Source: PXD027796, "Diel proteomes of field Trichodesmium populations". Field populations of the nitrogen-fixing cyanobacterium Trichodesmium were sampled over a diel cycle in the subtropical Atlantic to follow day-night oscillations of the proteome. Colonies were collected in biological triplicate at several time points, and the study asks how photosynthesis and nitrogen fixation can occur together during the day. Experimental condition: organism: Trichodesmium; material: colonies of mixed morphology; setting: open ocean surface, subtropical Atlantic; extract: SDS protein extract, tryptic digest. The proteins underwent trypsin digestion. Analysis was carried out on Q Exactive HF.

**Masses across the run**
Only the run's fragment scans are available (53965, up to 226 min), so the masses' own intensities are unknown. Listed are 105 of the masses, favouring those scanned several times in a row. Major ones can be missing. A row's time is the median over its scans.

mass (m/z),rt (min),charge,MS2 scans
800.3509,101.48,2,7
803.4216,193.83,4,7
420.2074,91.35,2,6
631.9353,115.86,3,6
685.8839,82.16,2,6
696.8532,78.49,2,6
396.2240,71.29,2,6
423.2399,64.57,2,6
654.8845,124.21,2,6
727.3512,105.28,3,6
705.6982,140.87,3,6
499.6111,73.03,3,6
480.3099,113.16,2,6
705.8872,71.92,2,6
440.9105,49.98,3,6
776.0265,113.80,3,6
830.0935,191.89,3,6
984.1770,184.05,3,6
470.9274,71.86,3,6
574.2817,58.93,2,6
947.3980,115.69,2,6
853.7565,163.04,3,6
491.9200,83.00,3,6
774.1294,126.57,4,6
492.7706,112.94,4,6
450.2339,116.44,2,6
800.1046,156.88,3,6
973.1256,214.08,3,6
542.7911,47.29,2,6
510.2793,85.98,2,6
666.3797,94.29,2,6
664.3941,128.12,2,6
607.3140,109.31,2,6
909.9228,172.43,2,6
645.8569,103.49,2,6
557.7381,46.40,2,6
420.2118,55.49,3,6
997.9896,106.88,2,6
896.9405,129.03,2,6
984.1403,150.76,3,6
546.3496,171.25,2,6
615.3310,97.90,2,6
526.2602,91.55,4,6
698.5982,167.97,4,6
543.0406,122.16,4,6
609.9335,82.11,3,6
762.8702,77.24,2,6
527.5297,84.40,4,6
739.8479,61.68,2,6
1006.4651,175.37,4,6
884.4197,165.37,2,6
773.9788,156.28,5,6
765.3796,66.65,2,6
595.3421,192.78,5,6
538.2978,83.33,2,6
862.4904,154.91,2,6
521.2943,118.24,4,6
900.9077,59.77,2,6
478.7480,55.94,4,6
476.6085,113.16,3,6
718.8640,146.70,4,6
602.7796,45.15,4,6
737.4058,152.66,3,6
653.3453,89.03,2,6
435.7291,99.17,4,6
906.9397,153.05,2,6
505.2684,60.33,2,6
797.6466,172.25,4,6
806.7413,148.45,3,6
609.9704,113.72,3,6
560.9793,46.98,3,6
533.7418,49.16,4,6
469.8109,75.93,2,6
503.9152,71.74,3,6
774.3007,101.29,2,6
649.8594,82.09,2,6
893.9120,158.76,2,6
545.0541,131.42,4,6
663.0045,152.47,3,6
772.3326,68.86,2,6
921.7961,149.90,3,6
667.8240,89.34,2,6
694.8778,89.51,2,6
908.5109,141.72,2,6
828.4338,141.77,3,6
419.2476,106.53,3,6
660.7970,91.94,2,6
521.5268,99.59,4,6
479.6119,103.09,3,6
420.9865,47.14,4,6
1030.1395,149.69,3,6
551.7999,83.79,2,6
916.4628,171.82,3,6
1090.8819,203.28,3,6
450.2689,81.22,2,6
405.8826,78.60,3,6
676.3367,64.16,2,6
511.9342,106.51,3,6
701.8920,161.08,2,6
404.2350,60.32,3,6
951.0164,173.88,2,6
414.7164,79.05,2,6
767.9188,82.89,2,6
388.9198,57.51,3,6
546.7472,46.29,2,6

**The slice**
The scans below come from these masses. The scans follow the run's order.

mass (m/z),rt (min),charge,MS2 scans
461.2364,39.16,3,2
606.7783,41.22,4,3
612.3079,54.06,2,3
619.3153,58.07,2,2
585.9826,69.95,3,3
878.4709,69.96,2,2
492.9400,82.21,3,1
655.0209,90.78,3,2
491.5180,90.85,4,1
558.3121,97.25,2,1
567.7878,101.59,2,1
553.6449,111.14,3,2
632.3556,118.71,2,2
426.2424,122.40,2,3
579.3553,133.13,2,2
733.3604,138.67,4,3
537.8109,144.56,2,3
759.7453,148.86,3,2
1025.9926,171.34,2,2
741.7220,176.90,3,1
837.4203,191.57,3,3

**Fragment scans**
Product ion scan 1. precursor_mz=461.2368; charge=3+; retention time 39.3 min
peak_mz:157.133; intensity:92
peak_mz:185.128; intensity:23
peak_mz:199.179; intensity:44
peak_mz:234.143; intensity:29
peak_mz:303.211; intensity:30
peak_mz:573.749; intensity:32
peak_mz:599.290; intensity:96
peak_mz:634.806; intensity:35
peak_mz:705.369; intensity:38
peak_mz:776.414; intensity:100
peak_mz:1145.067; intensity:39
Ions assigned: 234.143 = y2 +SK; 705.369 = y6; 776.414 = y7 +A; 599.290 = y12²⁺; 634.806 = y13²⁺ +A; 185.128 = b2 +IA; 157.133 = a2
Putative peptide: IAGGSGYAEKDVSK (good)

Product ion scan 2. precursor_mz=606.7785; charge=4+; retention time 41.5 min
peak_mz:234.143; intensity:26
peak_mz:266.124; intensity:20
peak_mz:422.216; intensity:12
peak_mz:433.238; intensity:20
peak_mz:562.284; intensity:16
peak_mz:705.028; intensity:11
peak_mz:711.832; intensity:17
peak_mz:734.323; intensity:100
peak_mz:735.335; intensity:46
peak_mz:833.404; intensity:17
Ions assigned: 234.143 = y2 +SK; 433.238 = y4 +AQ; 562.284 = y5 +E; 734.323 = y7 +GD; 833.404 = y8 +V; 266.124 = b2 +HQ; 422.216 = b4 +GV
Putative peptide: HQGVMVGMGQKDC(+57.02)YVGDEAQSK (good)

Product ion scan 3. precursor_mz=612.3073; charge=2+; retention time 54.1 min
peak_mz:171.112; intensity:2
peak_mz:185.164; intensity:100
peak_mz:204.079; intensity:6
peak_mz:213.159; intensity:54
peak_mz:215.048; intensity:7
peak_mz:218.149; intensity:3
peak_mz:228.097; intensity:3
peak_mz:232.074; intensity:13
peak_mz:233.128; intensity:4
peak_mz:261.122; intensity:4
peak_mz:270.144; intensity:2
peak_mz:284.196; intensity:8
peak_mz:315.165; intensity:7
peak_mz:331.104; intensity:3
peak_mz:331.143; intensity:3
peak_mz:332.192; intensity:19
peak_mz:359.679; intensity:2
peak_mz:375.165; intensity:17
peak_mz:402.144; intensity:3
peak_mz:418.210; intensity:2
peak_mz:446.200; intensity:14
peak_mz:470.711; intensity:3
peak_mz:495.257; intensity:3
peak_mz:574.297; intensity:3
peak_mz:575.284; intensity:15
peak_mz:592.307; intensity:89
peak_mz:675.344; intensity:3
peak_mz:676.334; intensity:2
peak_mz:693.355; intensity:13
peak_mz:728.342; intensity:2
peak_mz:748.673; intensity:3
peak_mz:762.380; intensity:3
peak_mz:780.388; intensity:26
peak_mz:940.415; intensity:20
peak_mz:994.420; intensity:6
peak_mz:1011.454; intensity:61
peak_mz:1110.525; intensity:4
Ions assigned: 218.149 = y2 +AK; 332.192 = y3 +N; 495.257 = y4 +Y; 592.307 = y5 +P; 693.355 = y6 +T; 780.388 = y7 +S; 940.415 = y8 +C(+57.02); 470.711 = y8²⁺; 1011.454 = y9 +A; 1110.525 = y10 +V; 213.159 = b2 +IV; 284.196 = b3 +A; 315.165 = y3-NH3; 575.284 = y5-NH3; 675.344 = y6-H2O; 676.334 = y6-NH3; 762.380 = y7-H2O; 994.420 = y9-NH3; 185.164 = a2; 171.112 = internal VA; 204.079 = internal AC(+57.02)-CO; 232.074 = internal AC(+57.02); 233.128 = internal PY-CO; 261.122 = internal PY; 331.143 = internal VAC(+57.02); 375.165 = internal PYN; 446.200 = internal PYNA
Putative peptide: IVAC(+57.02)STPYNAK (firm)

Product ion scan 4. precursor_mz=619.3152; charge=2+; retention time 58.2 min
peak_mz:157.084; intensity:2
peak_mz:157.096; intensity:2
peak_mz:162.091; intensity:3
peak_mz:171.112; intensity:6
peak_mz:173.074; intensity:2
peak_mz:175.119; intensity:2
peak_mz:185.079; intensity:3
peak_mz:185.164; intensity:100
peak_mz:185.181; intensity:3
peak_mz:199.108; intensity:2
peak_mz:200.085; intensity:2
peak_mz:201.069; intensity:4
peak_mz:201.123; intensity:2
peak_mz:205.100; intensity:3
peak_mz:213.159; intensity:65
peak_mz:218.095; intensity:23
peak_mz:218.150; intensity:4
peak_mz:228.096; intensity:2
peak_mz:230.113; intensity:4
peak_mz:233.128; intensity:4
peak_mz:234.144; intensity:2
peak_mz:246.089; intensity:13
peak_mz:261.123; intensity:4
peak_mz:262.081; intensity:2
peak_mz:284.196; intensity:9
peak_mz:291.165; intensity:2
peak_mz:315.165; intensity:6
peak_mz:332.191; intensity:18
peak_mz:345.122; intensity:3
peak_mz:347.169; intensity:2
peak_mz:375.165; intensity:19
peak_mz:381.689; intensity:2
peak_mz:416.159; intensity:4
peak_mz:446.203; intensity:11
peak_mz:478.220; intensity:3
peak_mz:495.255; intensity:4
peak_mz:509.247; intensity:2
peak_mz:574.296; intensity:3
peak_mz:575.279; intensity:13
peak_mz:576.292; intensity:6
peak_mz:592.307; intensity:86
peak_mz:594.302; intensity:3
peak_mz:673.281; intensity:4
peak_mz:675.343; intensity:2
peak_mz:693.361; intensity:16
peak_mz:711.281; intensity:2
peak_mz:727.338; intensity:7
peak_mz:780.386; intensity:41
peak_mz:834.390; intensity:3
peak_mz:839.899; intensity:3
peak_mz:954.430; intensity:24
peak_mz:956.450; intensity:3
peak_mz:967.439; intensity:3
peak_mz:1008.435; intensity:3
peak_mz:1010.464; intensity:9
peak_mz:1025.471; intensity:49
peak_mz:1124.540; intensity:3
Relative to scan 3, the neutral mass is about 14.02 Da heavier. Shared peaks include scan 3's b2, b3, y2, y3, y4, y5, y6 and y7. Moved by the same mass: scan 3's y8 to 954.430, y9 to 1025.471, y10 to 1124.540.
Ions assigned: 218.150 = y2 +AK; 332.191 = y3 +N; 495.255 = y4 +Y; 592.307 = y5 +P; 693.361 = y6 +T; 780.386 = y7 +S; 954.430 = y8 +C(+71.04); 1025.471 = y9 +A; 1124.540 = y10 +V; 213.159 = b2 +IV; 284.196 = b3 +A; 201.123 = y2-NH3; 315.165 = y3-NH3; 575.279 = y5-NH3; 675.343 = y6-H2O; 381.689 = y7-H2O²⁺; 1008.435 = y9-NH3; 185.164 = a2; 171.112 = internal VA; 199.108 = internal TP; 218.095 = internal AC(+71.04)-CO; 233.128 = internal PY-CO; 246.089 = internal AC(+71.04); 261.123 = internal PY; 375.165 = internal PYN; 446.203 = internal PYNA
Putative peptide: IVAC(+71.04)STPYNAK (good)

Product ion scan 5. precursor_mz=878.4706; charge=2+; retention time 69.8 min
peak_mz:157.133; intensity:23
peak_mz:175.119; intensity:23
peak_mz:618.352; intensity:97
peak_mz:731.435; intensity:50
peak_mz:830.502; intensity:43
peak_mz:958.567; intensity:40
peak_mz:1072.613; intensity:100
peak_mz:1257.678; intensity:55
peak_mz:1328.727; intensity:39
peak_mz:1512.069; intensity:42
Ions assigned: 618.352 = y5; 731.435 = y6 +I; 830.502 = y7 +V; 958.567 = y9 +GA; 1072.613 = y10 +N; 1257.678 = y12 +GQ; 1328.727 = y13 +A; 157.133 = a2
Putative peptide: IAENAGQNGAVISERVK (good)

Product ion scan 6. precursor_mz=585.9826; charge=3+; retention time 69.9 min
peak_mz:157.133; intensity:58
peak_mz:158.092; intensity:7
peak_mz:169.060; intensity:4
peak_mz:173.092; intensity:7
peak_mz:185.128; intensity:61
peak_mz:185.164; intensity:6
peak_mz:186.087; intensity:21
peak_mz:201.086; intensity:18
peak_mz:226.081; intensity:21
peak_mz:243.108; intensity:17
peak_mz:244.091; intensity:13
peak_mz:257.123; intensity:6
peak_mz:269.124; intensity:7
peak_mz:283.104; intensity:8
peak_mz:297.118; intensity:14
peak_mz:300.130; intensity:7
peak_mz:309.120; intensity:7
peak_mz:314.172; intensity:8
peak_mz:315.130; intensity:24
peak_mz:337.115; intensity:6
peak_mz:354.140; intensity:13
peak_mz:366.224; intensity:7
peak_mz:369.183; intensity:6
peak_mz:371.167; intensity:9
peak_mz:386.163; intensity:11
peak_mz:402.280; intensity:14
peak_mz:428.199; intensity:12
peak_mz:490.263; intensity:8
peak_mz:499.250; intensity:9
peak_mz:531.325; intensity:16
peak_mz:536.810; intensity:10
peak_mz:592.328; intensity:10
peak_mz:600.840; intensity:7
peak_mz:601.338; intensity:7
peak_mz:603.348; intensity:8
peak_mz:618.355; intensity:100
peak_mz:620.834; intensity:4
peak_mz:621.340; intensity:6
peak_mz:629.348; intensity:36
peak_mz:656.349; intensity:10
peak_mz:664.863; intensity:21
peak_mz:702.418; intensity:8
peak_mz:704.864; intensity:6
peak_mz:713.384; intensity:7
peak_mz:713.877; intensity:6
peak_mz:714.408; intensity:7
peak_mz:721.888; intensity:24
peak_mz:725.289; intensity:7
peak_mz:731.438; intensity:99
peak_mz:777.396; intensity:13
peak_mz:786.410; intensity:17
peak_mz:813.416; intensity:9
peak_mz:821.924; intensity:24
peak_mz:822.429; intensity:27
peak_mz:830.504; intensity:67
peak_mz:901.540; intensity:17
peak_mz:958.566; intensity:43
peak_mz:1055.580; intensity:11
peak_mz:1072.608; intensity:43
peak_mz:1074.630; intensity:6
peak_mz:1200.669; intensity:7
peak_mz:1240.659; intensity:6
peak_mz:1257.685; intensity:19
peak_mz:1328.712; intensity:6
The same neutral mass as scan 5, at another charge and at about the same time. Shared peaks include scan 5's y5, y6, y7, y9, y10, y12 and y13.
Ions assigned: 402.280 = y3 +RVK; 531.325 = y4 +E; 618.355 = y5 +S; 731.438 = y6 +I; 366.224 = y6²⁺; 830.504 = y7 +V; 901.540 = y8 +A; 958.566 = y9 +G; 1072.608 = y10 +N; 536.810 = y10²⁺; 1200.669 = y11 +Q; 600.840 = y11²⁺; 1257.685 = y12 +G; 629.348 = y12²⁺; 1328.712 = y13 +A; 664.863 = y13²⁺; 721.888 = y14²⁺ +N; 786.410 = y15²⁺ +E; 821.924 = y16²⁺ +A; 185.128 = b2 +IA; 314.172 = b3 +E; 499.250 = b5 +NA; 601.338 = y5-NH3; 714.408 = y6-NH3; 1055.580 = y10-NH3; 592.328 = y11-NH3²⁺; 1240.659 = y12-NH3; 620.834 = y12-NH3²⁺; 656.349 = y13-NH3²⁺; 713.384 = y14-NH3²⁺; 777.396 = y15-H2O²⁺; 813.416 = y16-NH3²⁺; 157.133 = a2; 158.092 = internal NA-CO; 173.092 = internal AE-CO; 186.087 = internal NA; 201.086 = internal AE; 226.081 = internal EN-H2O; 243.108 = internal QN; 244.091 = internal EN; 257.123 = internal AGQ; 297.118 = internal AEN-H2O; 300.130 = internal GQN; 315.130 = internal AEN; 371.167 = internal NAGQ; 822.429 = y16²⁺ isotope
Putative peptide: IAENAGQNGAVISERVK (firm)

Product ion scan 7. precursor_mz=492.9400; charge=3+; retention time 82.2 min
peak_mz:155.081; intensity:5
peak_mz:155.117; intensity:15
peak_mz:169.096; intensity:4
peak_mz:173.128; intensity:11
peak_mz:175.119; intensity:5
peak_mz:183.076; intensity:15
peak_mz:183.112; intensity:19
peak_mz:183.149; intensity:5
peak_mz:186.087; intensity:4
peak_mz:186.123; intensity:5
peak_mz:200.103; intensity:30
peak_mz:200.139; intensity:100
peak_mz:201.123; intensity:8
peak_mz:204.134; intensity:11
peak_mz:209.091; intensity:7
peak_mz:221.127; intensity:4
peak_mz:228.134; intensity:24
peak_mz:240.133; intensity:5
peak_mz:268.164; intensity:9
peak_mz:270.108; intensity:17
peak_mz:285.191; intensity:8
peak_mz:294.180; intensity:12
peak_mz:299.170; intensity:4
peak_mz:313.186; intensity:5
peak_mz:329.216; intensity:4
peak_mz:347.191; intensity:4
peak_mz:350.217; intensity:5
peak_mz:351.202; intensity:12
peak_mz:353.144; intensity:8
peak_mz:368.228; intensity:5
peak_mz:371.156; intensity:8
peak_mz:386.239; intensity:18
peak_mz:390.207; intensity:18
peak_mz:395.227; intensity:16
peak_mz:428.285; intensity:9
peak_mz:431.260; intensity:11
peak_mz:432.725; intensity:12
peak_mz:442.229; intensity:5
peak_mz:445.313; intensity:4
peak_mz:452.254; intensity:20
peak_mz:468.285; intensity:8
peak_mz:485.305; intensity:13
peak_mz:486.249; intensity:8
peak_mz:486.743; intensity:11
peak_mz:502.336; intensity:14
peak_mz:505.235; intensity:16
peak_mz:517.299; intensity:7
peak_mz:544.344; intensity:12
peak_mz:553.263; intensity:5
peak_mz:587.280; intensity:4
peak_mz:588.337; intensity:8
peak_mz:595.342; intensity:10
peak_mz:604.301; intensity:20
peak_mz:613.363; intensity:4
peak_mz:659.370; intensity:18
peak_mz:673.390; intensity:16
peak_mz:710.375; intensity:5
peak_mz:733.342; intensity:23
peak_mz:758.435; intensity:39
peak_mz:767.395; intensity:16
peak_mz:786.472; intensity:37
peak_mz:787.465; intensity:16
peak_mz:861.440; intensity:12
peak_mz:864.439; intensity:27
Ions assigned: 294.180 = y2 +FK; 395.227 = y3 +T; 595.342 = y5 +TV; 710.375 = y6 +D; 767.395 = y7 +G; 864.439 = y8 +P; 432.725 = y8²⁺; 186.123 = b1 +(+57.02)-K; 285.191 = b2 +V; 386.239 = b3 +T; 485.305 = b4 +V; 613.363 = b5 +Q; 268.164 = b2-NH3; 368.228 = b3-H2O; 468.285 = b4-NH3
Putative peptide: (+57.02)-KVTVQPGDTVTFK (tentative); K(+57.02)VTVQPGDTVTFK (speculative)
The doubt is over which residue is modified.

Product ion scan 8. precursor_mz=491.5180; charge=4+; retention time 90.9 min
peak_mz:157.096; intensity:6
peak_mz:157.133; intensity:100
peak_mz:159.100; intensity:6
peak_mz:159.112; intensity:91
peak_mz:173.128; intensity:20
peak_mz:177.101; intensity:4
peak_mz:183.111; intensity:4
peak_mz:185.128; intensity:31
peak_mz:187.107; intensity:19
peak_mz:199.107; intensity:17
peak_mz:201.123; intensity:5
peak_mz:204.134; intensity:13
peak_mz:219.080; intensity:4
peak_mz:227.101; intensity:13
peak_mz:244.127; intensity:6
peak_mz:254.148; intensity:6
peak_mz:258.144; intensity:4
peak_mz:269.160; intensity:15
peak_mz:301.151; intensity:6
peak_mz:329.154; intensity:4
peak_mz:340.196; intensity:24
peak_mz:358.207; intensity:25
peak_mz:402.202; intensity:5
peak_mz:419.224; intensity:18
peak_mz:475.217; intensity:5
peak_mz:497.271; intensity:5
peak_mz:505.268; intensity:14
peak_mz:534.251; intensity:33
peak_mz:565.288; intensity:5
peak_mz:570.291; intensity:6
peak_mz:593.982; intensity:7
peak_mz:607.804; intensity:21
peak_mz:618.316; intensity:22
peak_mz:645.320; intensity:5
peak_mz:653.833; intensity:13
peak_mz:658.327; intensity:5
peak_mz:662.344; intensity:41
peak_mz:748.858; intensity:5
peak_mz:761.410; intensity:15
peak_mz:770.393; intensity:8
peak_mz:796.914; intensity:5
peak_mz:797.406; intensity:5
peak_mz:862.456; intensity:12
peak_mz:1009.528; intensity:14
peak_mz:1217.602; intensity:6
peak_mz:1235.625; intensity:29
Ions assigned: 204.134 = y2 +GK; 419.224 = y4 +TN; 534.251 = y5 +D; 662.344 = y6 +K; 761.410 = y7 +V; 862.456 = y8 +T; 1009.528 = y9 +F; 505.268 = y9²⁺; 1235.625 = y11 +PE; 618.316 = y11²⁺; 653.833 = y12²⁺ +A; 796.914 = y15²⁺ +GTK; 185.128 = b2 +AL; 187.107 = y2-NH3; 301.151 = y3-NH3; 402.202 = y4-NH3; 645.320 = y6-NH3; 1217.602 = y11-H2O; 254.148 = b3-H2O; 157.133 = a2; 157.096 = internal VG; 173.128 = internal LS-CO; 183.111 = internal LS-H2O; 199.107 = internal PE-CO; 201.123 = internal LS; 227.101 = internal PE; 244.127 = internal KD; 258.144 = internal VGT; 358.207 = internal GTKA; 475.217 = internal PEFT
Putative peptide: ALSVGTKAPEFTVKDTNGK (firm)

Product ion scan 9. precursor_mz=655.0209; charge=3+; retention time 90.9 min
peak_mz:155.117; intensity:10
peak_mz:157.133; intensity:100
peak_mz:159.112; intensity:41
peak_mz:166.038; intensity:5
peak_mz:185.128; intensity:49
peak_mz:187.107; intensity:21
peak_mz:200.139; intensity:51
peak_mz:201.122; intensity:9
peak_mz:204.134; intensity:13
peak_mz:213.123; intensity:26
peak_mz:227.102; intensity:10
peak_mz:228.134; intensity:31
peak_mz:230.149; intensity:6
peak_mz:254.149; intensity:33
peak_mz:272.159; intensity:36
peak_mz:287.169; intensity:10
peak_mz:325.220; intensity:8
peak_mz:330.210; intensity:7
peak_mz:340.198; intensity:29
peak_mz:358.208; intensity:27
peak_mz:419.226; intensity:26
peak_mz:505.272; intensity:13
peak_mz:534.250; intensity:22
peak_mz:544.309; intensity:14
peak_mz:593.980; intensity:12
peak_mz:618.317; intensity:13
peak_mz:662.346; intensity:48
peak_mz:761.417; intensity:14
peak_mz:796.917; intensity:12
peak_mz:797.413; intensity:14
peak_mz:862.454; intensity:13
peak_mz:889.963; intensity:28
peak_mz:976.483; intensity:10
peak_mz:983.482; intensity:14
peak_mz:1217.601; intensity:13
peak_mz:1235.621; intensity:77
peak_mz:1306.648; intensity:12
The same neutral mass as scan 8, in a different charge state and at about the same time. The peaks in common include scan 8's y5, y6, y7, y8, y9²⁺, y11, y11²⁺ and y15²⁺.
Ions assigned: 204.134 = y2 +GK; 419.226 = y4 +TN; 534.250 = y5 +D; 662.346 = y6 +K; 761.417 = y7 +V; 862.454 = y8 +T; 505.272 = y9²⁺ +F; 1235.621 = y11 +PE; 618.317 = y11²⁺; 1306.648 = y12 +A; 796.917 = y15²⁺ +GTK; 889.963 = y17²⁺ +SV; 185.128 = b2 +AL; 272.159 = b3 +S; 187.107 = y2-NH3; 1217.601 = y11-H2O; 254.149 = b3-H2O; 157.133 = a2; 200.139 = internal KA; 201.122 = internal LS; 227.102 = internal PE; 230.149 = internal TK; 287.169 = internal GTK; 358.208 = internal GTKA; 797.413 = y15²⁺ isotope
Putative peptide: ALSVGTKAPEFTVKDTNGK (firm)

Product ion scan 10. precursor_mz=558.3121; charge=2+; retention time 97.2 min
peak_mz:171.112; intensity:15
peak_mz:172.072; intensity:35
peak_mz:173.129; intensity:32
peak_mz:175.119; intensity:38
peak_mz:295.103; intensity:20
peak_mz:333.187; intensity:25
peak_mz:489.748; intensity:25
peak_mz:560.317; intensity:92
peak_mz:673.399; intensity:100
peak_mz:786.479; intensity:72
Ions assigned: 175.119 = y1 +R; 333.187 = y3 +AS; 560.317 = y5 +NI; 673.399 = y6 +I; 786.479 = y7 +I; 172.072 = b2 +NG
Putative peptide: NGGTIINIASR (firm)

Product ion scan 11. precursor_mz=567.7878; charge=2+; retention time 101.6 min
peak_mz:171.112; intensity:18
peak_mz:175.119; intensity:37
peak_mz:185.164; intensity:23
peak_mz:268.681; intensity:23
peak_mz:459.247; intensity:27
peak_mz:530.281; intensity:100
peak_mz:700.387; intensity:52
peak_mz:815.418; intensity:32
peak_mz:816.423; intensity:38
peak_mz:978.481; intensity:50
Ions assigned: 175.119 = y1 +R; 459.247 = y3 +FH; 530.281 = y4 +A; 700.387 = y6 +GL; 815.418 = y7 +D; 978.481 = y8 +Y; 171.112 = internal GL
Putative peptide: GVYDGLAFHR (firm)

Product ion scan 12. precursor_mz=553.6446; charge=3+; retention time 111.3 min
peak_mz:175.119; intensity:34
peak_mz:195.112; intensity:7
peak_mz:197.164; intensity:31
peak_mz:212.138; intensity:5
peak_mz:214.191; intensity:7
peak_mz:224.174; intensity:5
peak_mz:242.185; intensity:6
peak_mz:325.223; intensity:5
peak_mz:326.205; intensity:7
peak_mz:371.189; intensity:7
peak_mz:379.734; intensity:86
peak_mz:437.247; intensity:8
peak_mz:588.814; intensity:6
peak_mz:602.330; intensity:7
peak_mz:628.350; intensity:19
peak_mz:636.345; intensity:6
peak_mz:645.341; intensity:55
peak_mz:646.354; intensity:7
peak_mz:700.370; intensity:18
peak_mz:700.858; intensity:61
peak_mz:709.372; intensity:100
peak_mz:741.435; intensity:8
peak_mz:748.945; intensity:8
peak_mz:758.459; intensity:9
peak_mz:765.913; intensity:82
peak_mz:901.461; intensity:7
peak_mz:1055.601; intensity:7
Ions assigned: 175.119 = y1 +R; 758.459 = y6; 379.734 = y6²⁺; 437.247 = y7²⁺ +D; 645.341 = y11²⁺; 709.372 = y12²⁺ +Q; 765.913 = y13²⁺ +I; 242.185 = b2 +KI; 901.461 = b8; 628.350 = y5-NH3; 741.435 = y6-NH3; 700.370 = y12-H2O²⁺; 700.858 = y12-NH3²⁺; 224.174 = b2-H2O; 214.191 = a2
Putative peptide: KIQSSLEDISNRLR (good)

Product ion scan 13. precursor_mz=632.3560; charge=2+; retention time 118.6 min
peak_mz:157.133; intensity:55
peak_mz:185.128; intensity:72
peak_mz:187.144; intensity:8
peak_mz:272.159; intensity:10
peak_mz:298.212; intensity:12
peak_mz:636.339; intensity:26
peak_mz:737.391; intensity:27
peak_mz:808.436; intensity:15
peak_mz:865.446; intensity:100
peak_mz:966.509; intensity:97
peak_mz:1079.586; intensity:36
Ions assigned: 636.339 = y6; 737.391 = y7 +T; 808.436 = y8 +A; 865.446 = y9 +G; 966.509 = y10 +T; 1079.586 = y11 +I; 185.128 = b2 +IA; 298.212 = b3 +I; 157.133 = a2; 272.159 = internal ITG
Putative peptide: IAITGATGFVGTR (firm)

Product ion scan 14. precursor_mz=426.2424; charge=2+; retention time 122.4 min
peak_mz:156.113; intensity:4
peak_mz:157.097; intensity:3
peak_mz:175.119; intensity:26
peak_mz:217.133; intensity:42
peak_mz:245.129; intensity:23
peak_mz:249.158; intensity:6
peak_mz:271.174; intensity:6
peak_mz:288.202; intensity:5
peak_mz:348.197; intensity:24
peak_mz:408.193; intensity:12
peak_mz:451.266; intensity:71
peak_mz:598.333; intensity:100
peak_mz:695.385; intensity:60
Ions assigned: 175.119 = y1 +R; 288.202 = y2 +L; 451.266 = y3 +Y; 598.333 = y4 +F; 695.385 = y5 +P; 348.197 = y5²⁺; 157.097 = b2 +GV; 271.174 = y2-NH3; 217.133 = internal PF-CO; 245.129 = internal PF; 408.193 = internal PFY
Putative peptide: GVPFYLR (firm)

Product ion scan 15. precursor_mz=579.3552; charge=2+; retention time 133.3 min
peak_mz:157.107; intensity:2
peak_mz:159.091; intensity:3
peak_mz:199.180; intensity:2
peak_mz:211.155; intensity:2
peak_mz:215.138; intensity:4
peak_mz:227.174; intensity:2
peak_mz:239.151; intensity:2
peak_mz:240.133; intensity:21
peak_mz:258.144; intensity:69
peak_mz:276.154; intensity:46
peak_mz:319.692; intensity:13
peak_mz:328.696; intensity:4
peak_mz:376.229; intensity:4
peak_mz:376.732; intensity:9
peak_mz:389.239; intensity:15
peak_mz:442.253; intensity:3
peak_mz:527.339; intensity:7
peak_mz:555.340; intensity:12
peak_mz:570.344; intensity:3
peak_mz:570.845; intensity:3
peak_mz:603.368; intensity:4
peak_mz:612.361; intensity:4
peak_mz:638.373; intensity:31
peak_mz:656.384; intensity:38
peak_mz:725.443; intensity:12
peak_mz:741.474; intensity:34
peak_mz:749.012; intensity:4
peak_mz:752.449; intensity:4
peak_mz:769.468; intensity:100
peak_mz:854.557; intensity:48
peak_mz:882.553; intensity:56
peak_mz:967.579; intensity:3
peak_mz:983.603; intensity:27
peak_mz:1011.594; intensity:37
Ions assigned: 276.154 = y2 +EK; 389.239 = y3 +L; 603.368 = y5 +TL; 442.253 = b3 +RVW; 555.340 = b4 +I; 656.384 = b5 +T; 328.696 = b5²⁺; 769.468 = b6 +L; 882.553 = b7 +L; 1011.594 = b8 +E; 258.144 = y2-H2O; 239.151 = b2-NH3; 638.373 = b5-H2O; 319.692 = b5-H2O²⁺; 752.449 = b6-NH3; 376.229 = b6-H2O²⁺; 527.339 = a4; 741.474 = a6; 854.557 = a7; 983.603 = a8; 570.344 = precursor-H2O²⁺; 570.845 = precursor-NH3²⁺; 199.180 = internal LL-CO; 215.138 = internal IT; 227.174 = internal LL; 159.091 = Imm-W
Putative peptide: RVWITLLEK (firm)

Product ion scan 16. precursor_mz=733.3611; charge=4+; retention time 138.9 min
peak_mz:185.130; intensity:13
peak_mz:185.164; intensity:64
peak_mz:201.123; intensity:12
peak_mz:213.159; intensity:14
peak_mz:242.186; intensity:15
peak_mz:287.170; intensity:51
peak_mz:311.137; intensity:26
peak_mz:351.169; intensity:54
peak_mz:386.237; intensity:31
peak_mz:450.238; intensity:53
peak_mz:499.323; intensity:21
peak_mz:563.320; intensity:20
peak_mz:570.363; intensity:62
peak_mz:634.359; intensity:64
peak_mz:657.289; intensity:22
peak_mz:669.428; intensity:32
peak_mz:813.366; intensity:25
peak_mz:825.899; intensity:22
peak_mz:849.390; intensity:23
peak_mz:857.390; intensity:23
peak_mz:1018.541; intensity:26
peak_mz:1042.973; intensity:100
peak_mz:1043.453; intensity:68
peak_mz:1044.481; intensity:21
Ions assigned: 351.169 = y3 +GM(+15.99)K; 450.238 = y4 +V; 563.320 = y5 +I; 634.359 = y6 +A; 213.159 = b2 +LV; 657.289 = b11²⁺; 857.390 = b15²⁺; 1042.973 = b19²⁺; 287.170 = y3-CH4SO; 386.237 = y4-CH4SO; 499.323 = y5-CH4SO; 570.363 = y6-CH4SO; 669.428 = y7-CH4SO; 813.366 = b14-NH3²⁺; 185.164 = a2; 185.130 = internal AI
Putative peptide: LVEM(+15.99)HADSREEIESAQAGDIVAIVGM(+15.99)K (good)

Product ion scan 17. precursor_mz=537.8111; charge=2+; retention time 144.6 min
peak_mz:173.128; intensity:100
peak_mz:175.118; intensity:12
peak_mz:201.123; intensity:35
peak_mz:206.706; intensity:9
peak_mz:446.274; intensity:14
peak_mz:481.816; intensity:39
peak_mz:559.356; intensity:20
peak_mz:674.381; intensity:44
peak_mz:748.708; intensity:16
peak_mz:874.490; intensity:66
Ions assigned: 175.118 = y1 +R; 446.274 = y4 +SAI; 559.356 = y5 +I; 674.381 = y6 +D; 874.490 = y8 +SL; 201.123 = b2 +SL; 173.128 = a2
Putative peptide: SLSLDISAIR (good)

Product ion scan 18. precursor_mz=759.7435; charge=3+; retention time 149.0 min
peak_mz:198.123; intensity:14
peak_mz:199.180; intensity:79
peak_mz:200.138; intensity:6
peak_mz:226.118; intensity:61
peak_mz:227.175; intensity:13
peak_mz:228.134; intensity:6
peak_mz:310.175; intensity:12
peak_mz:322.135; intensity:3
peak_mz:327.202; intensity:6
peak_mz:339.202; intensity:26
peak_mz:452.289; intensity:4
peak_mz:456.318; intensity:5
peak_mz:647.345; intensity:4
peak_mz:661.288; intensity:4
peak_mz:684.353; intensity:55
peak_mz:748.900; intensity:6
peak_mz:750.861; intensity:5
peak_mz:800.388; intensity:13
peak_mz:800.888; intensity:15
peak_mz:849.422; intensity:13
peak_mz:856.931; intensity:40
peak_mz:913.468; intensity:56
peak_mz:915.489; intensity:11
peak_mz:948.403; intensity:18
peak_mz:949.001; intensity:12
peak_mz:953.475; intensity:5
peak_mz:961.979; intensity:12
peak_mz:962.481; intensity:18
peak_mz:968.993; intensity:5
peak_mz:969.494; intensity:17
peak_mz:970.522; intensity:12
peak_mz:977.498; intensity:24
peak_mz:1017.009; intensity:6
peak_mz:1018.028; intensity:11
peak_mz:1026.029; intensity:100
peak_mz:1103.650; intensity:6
Ions assigned: 310.175 = y2 +YK; 948.403 = y9; 750.861 = y14²⁺; 800.388 = y15²⁺ +V; 856.931 = y16²⁺ +I; 913.468 = y17²⁺ +L; 977.498 = y18²⁺ +Q; 1026.029 = y19²⁺ +P; 684.353 = y19³⁺; 227.175 = b2 +LI; 452.289 = b4 +PQ; 949.001 = b18²⁺; 968.993 = y18-NH3²⁺; 199.180 = a2; 198.123 = internal PQ-CO; 226.118 = internal PQ; 339.202 = internal IPQ; 800.888 = y15²⁺ isotope
Putative peptide: LIPQLIVIRPADGNETSGAYK + a sodium ion in place of a proton (+21.982 Da) (site open) (tentative)

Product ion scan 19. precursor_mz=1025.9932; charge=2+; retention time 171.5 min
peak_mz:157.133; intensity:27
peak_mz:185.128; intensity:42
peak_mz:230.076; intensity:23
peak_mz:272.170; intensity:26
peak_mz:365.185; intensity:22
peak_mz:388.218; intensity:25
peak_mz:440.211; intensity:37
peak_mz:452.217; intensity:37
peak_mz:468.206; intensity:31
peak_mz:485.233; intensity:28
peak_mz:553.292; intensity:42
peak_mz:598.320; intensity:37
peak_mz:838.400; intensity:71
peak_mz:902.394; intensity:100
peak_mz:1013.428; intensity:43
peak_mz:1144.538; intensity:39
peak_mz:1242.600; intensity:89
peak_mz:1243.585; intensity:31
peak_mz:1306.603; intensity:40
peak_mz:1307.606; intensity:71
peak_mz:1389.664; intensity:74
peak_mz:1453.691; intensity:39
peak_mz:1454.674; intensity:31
Ions assigned: 365.185 = y3 +M(+15.99)AK; 452.217 = y4 +S; 902.394 = y8; 1306.603 = y11 +YLQ; 185.128 = b2 +AL; 485.233 = b5 +ADN; 598.320 = b6 +L; 388.218 = y4-CH4SO; 838.400 = y8-CH4SO; 1013.428 = y9-NH3; 1242.600 = y11-CH4SO; 1389.664 = y12-CH4SO; 468.206 = b5-NH3; 157.133 = a2; 230.076 = internal DN
Putative peptide: ALADNLFYLQGTYESM(+15.99)AK (good)

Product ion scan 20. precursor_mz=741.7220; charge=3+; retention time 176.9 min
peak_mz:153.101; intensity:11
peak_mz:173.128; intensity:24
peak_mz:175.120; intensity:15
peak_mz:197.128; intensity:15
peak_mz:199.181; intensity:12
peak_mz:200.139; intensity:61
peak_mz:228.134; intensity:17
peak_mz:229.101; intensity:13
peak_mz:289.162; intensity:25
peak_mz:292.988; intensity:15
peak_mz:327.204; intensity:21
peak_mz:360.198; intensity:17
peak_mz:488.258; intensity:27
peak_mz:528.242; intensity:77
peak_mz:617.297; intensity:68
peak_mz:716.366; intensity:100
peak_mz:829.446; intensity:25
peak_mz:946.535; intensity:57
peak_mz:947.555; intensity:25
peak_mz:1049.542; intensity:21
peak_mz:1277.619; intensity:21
Ions assigned: 175.120 = y1 +R; 289.162 = y3 +GG; 360.198 = y4 +A; 488.258 = y5 +Q; 617.297 = y6 +E; 716.366 = y7 +V; 829.446 = y8 +L; 1049.542 = y10 +GY; 1277.619 = y12 +PM; 946.535 = b8; 229.101 = internal PM
Putative peptide: LRLLYESAPMGYLVEQAGGR (good)

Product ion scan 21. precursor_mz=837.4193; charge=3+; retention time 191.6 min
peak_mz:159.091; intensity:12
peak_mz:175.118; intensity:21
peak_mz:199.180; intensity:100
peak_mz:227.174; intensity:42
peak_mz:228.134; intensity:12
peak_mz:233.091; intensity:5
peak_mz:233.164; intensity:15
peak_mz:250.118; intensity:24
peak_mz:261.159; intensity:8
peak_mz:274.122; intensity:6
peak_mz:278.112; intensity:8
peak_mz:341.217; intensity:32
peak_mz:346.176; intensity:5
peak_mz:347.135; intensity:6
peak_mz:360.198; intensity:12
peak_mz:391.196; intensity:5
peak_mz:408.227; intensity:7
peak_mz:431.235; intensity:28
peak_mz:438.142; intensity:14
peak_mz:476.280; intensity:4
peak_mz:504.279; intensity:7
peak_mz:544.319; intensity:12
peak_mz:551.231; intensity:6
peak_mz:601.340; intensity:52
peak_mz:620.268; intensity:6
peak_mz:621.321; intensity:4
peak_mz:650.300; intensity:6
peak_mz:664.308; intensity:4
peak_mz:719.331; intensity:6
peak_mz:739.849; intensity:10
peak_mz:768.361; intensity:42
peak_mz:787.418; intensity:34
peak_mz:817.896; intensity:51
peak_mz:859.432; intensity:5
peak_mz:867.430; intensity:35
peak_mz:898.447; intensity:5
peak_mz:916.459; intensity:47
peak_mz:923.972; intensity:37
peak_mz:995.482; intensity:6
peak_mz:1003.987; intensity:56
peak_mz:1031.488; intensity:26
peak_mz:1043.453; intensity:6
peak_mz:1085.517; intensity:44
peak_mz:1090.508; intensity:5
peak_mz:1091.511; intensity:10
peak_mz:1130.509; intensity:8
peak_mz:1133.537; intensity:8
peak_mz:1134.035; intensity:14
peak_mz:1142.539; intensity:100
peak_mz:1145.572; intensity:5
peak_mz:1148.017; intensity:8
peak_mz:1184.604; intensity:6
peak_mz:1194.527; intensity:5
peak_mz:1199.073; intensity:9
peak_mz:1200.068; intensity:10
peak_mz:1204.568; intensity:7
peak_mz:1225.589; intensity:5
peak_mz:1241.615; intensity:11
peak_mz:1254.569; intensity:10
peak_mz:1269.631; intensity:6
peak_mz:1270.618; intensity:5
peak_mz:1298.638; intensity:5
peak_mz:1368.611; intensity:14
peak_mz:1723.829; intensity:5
Ions assigned: none
Putative peptide: unidentified

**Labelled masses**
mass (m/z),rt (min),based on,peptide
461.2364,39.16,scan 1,IAGGSGYAEKDVSK
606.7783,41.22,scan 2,HQGVMVGMGQKDC(+57.02)YVGDEAQSK
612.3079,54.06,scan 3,IVAC(+57.02)STPYNAK
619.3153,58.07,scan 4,IVAC(+71.04)STPYNAK
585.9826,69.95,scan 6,IAENAGQNGAVISERVK
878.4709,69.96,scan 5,IAENAGQNGAVISERVK
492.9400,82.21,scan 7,(+57.02)-KVTVQPGDTVTFK (site uncertain)
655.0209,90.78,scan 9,ALSVGTKAPEFTVKDTNGK
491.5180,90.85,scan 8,ALSVGTKAPEFTVKDTNGK
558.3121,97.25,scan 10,NGGTIINIASR
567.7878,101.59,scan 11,GVYDGLAFHR
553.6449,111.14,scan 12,KIQSSLEDISNRLR
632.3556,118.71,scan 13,IAITGATGFVGTR
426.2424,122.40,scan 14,GVPFYLR
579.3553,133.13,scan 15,RVWITLLEK
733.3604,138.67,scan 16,LVEM(+15.99)HADSREEIESAQAGDIVAIVGM(+15.99)K
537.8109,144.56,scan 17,SLSLDISAIR
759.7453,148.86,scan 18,LIPQLIVIRPADGNETSGAYK with a sodium ion in place of a proton (+21.982 Da) (unlocalised) (only a guess)
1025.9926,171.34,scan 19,ALADNLFYLQGTYESM(+15.99)AK
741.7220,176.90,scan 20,LRLLYESAPMGYLVEQAGGR
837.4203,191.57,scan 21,unlabelled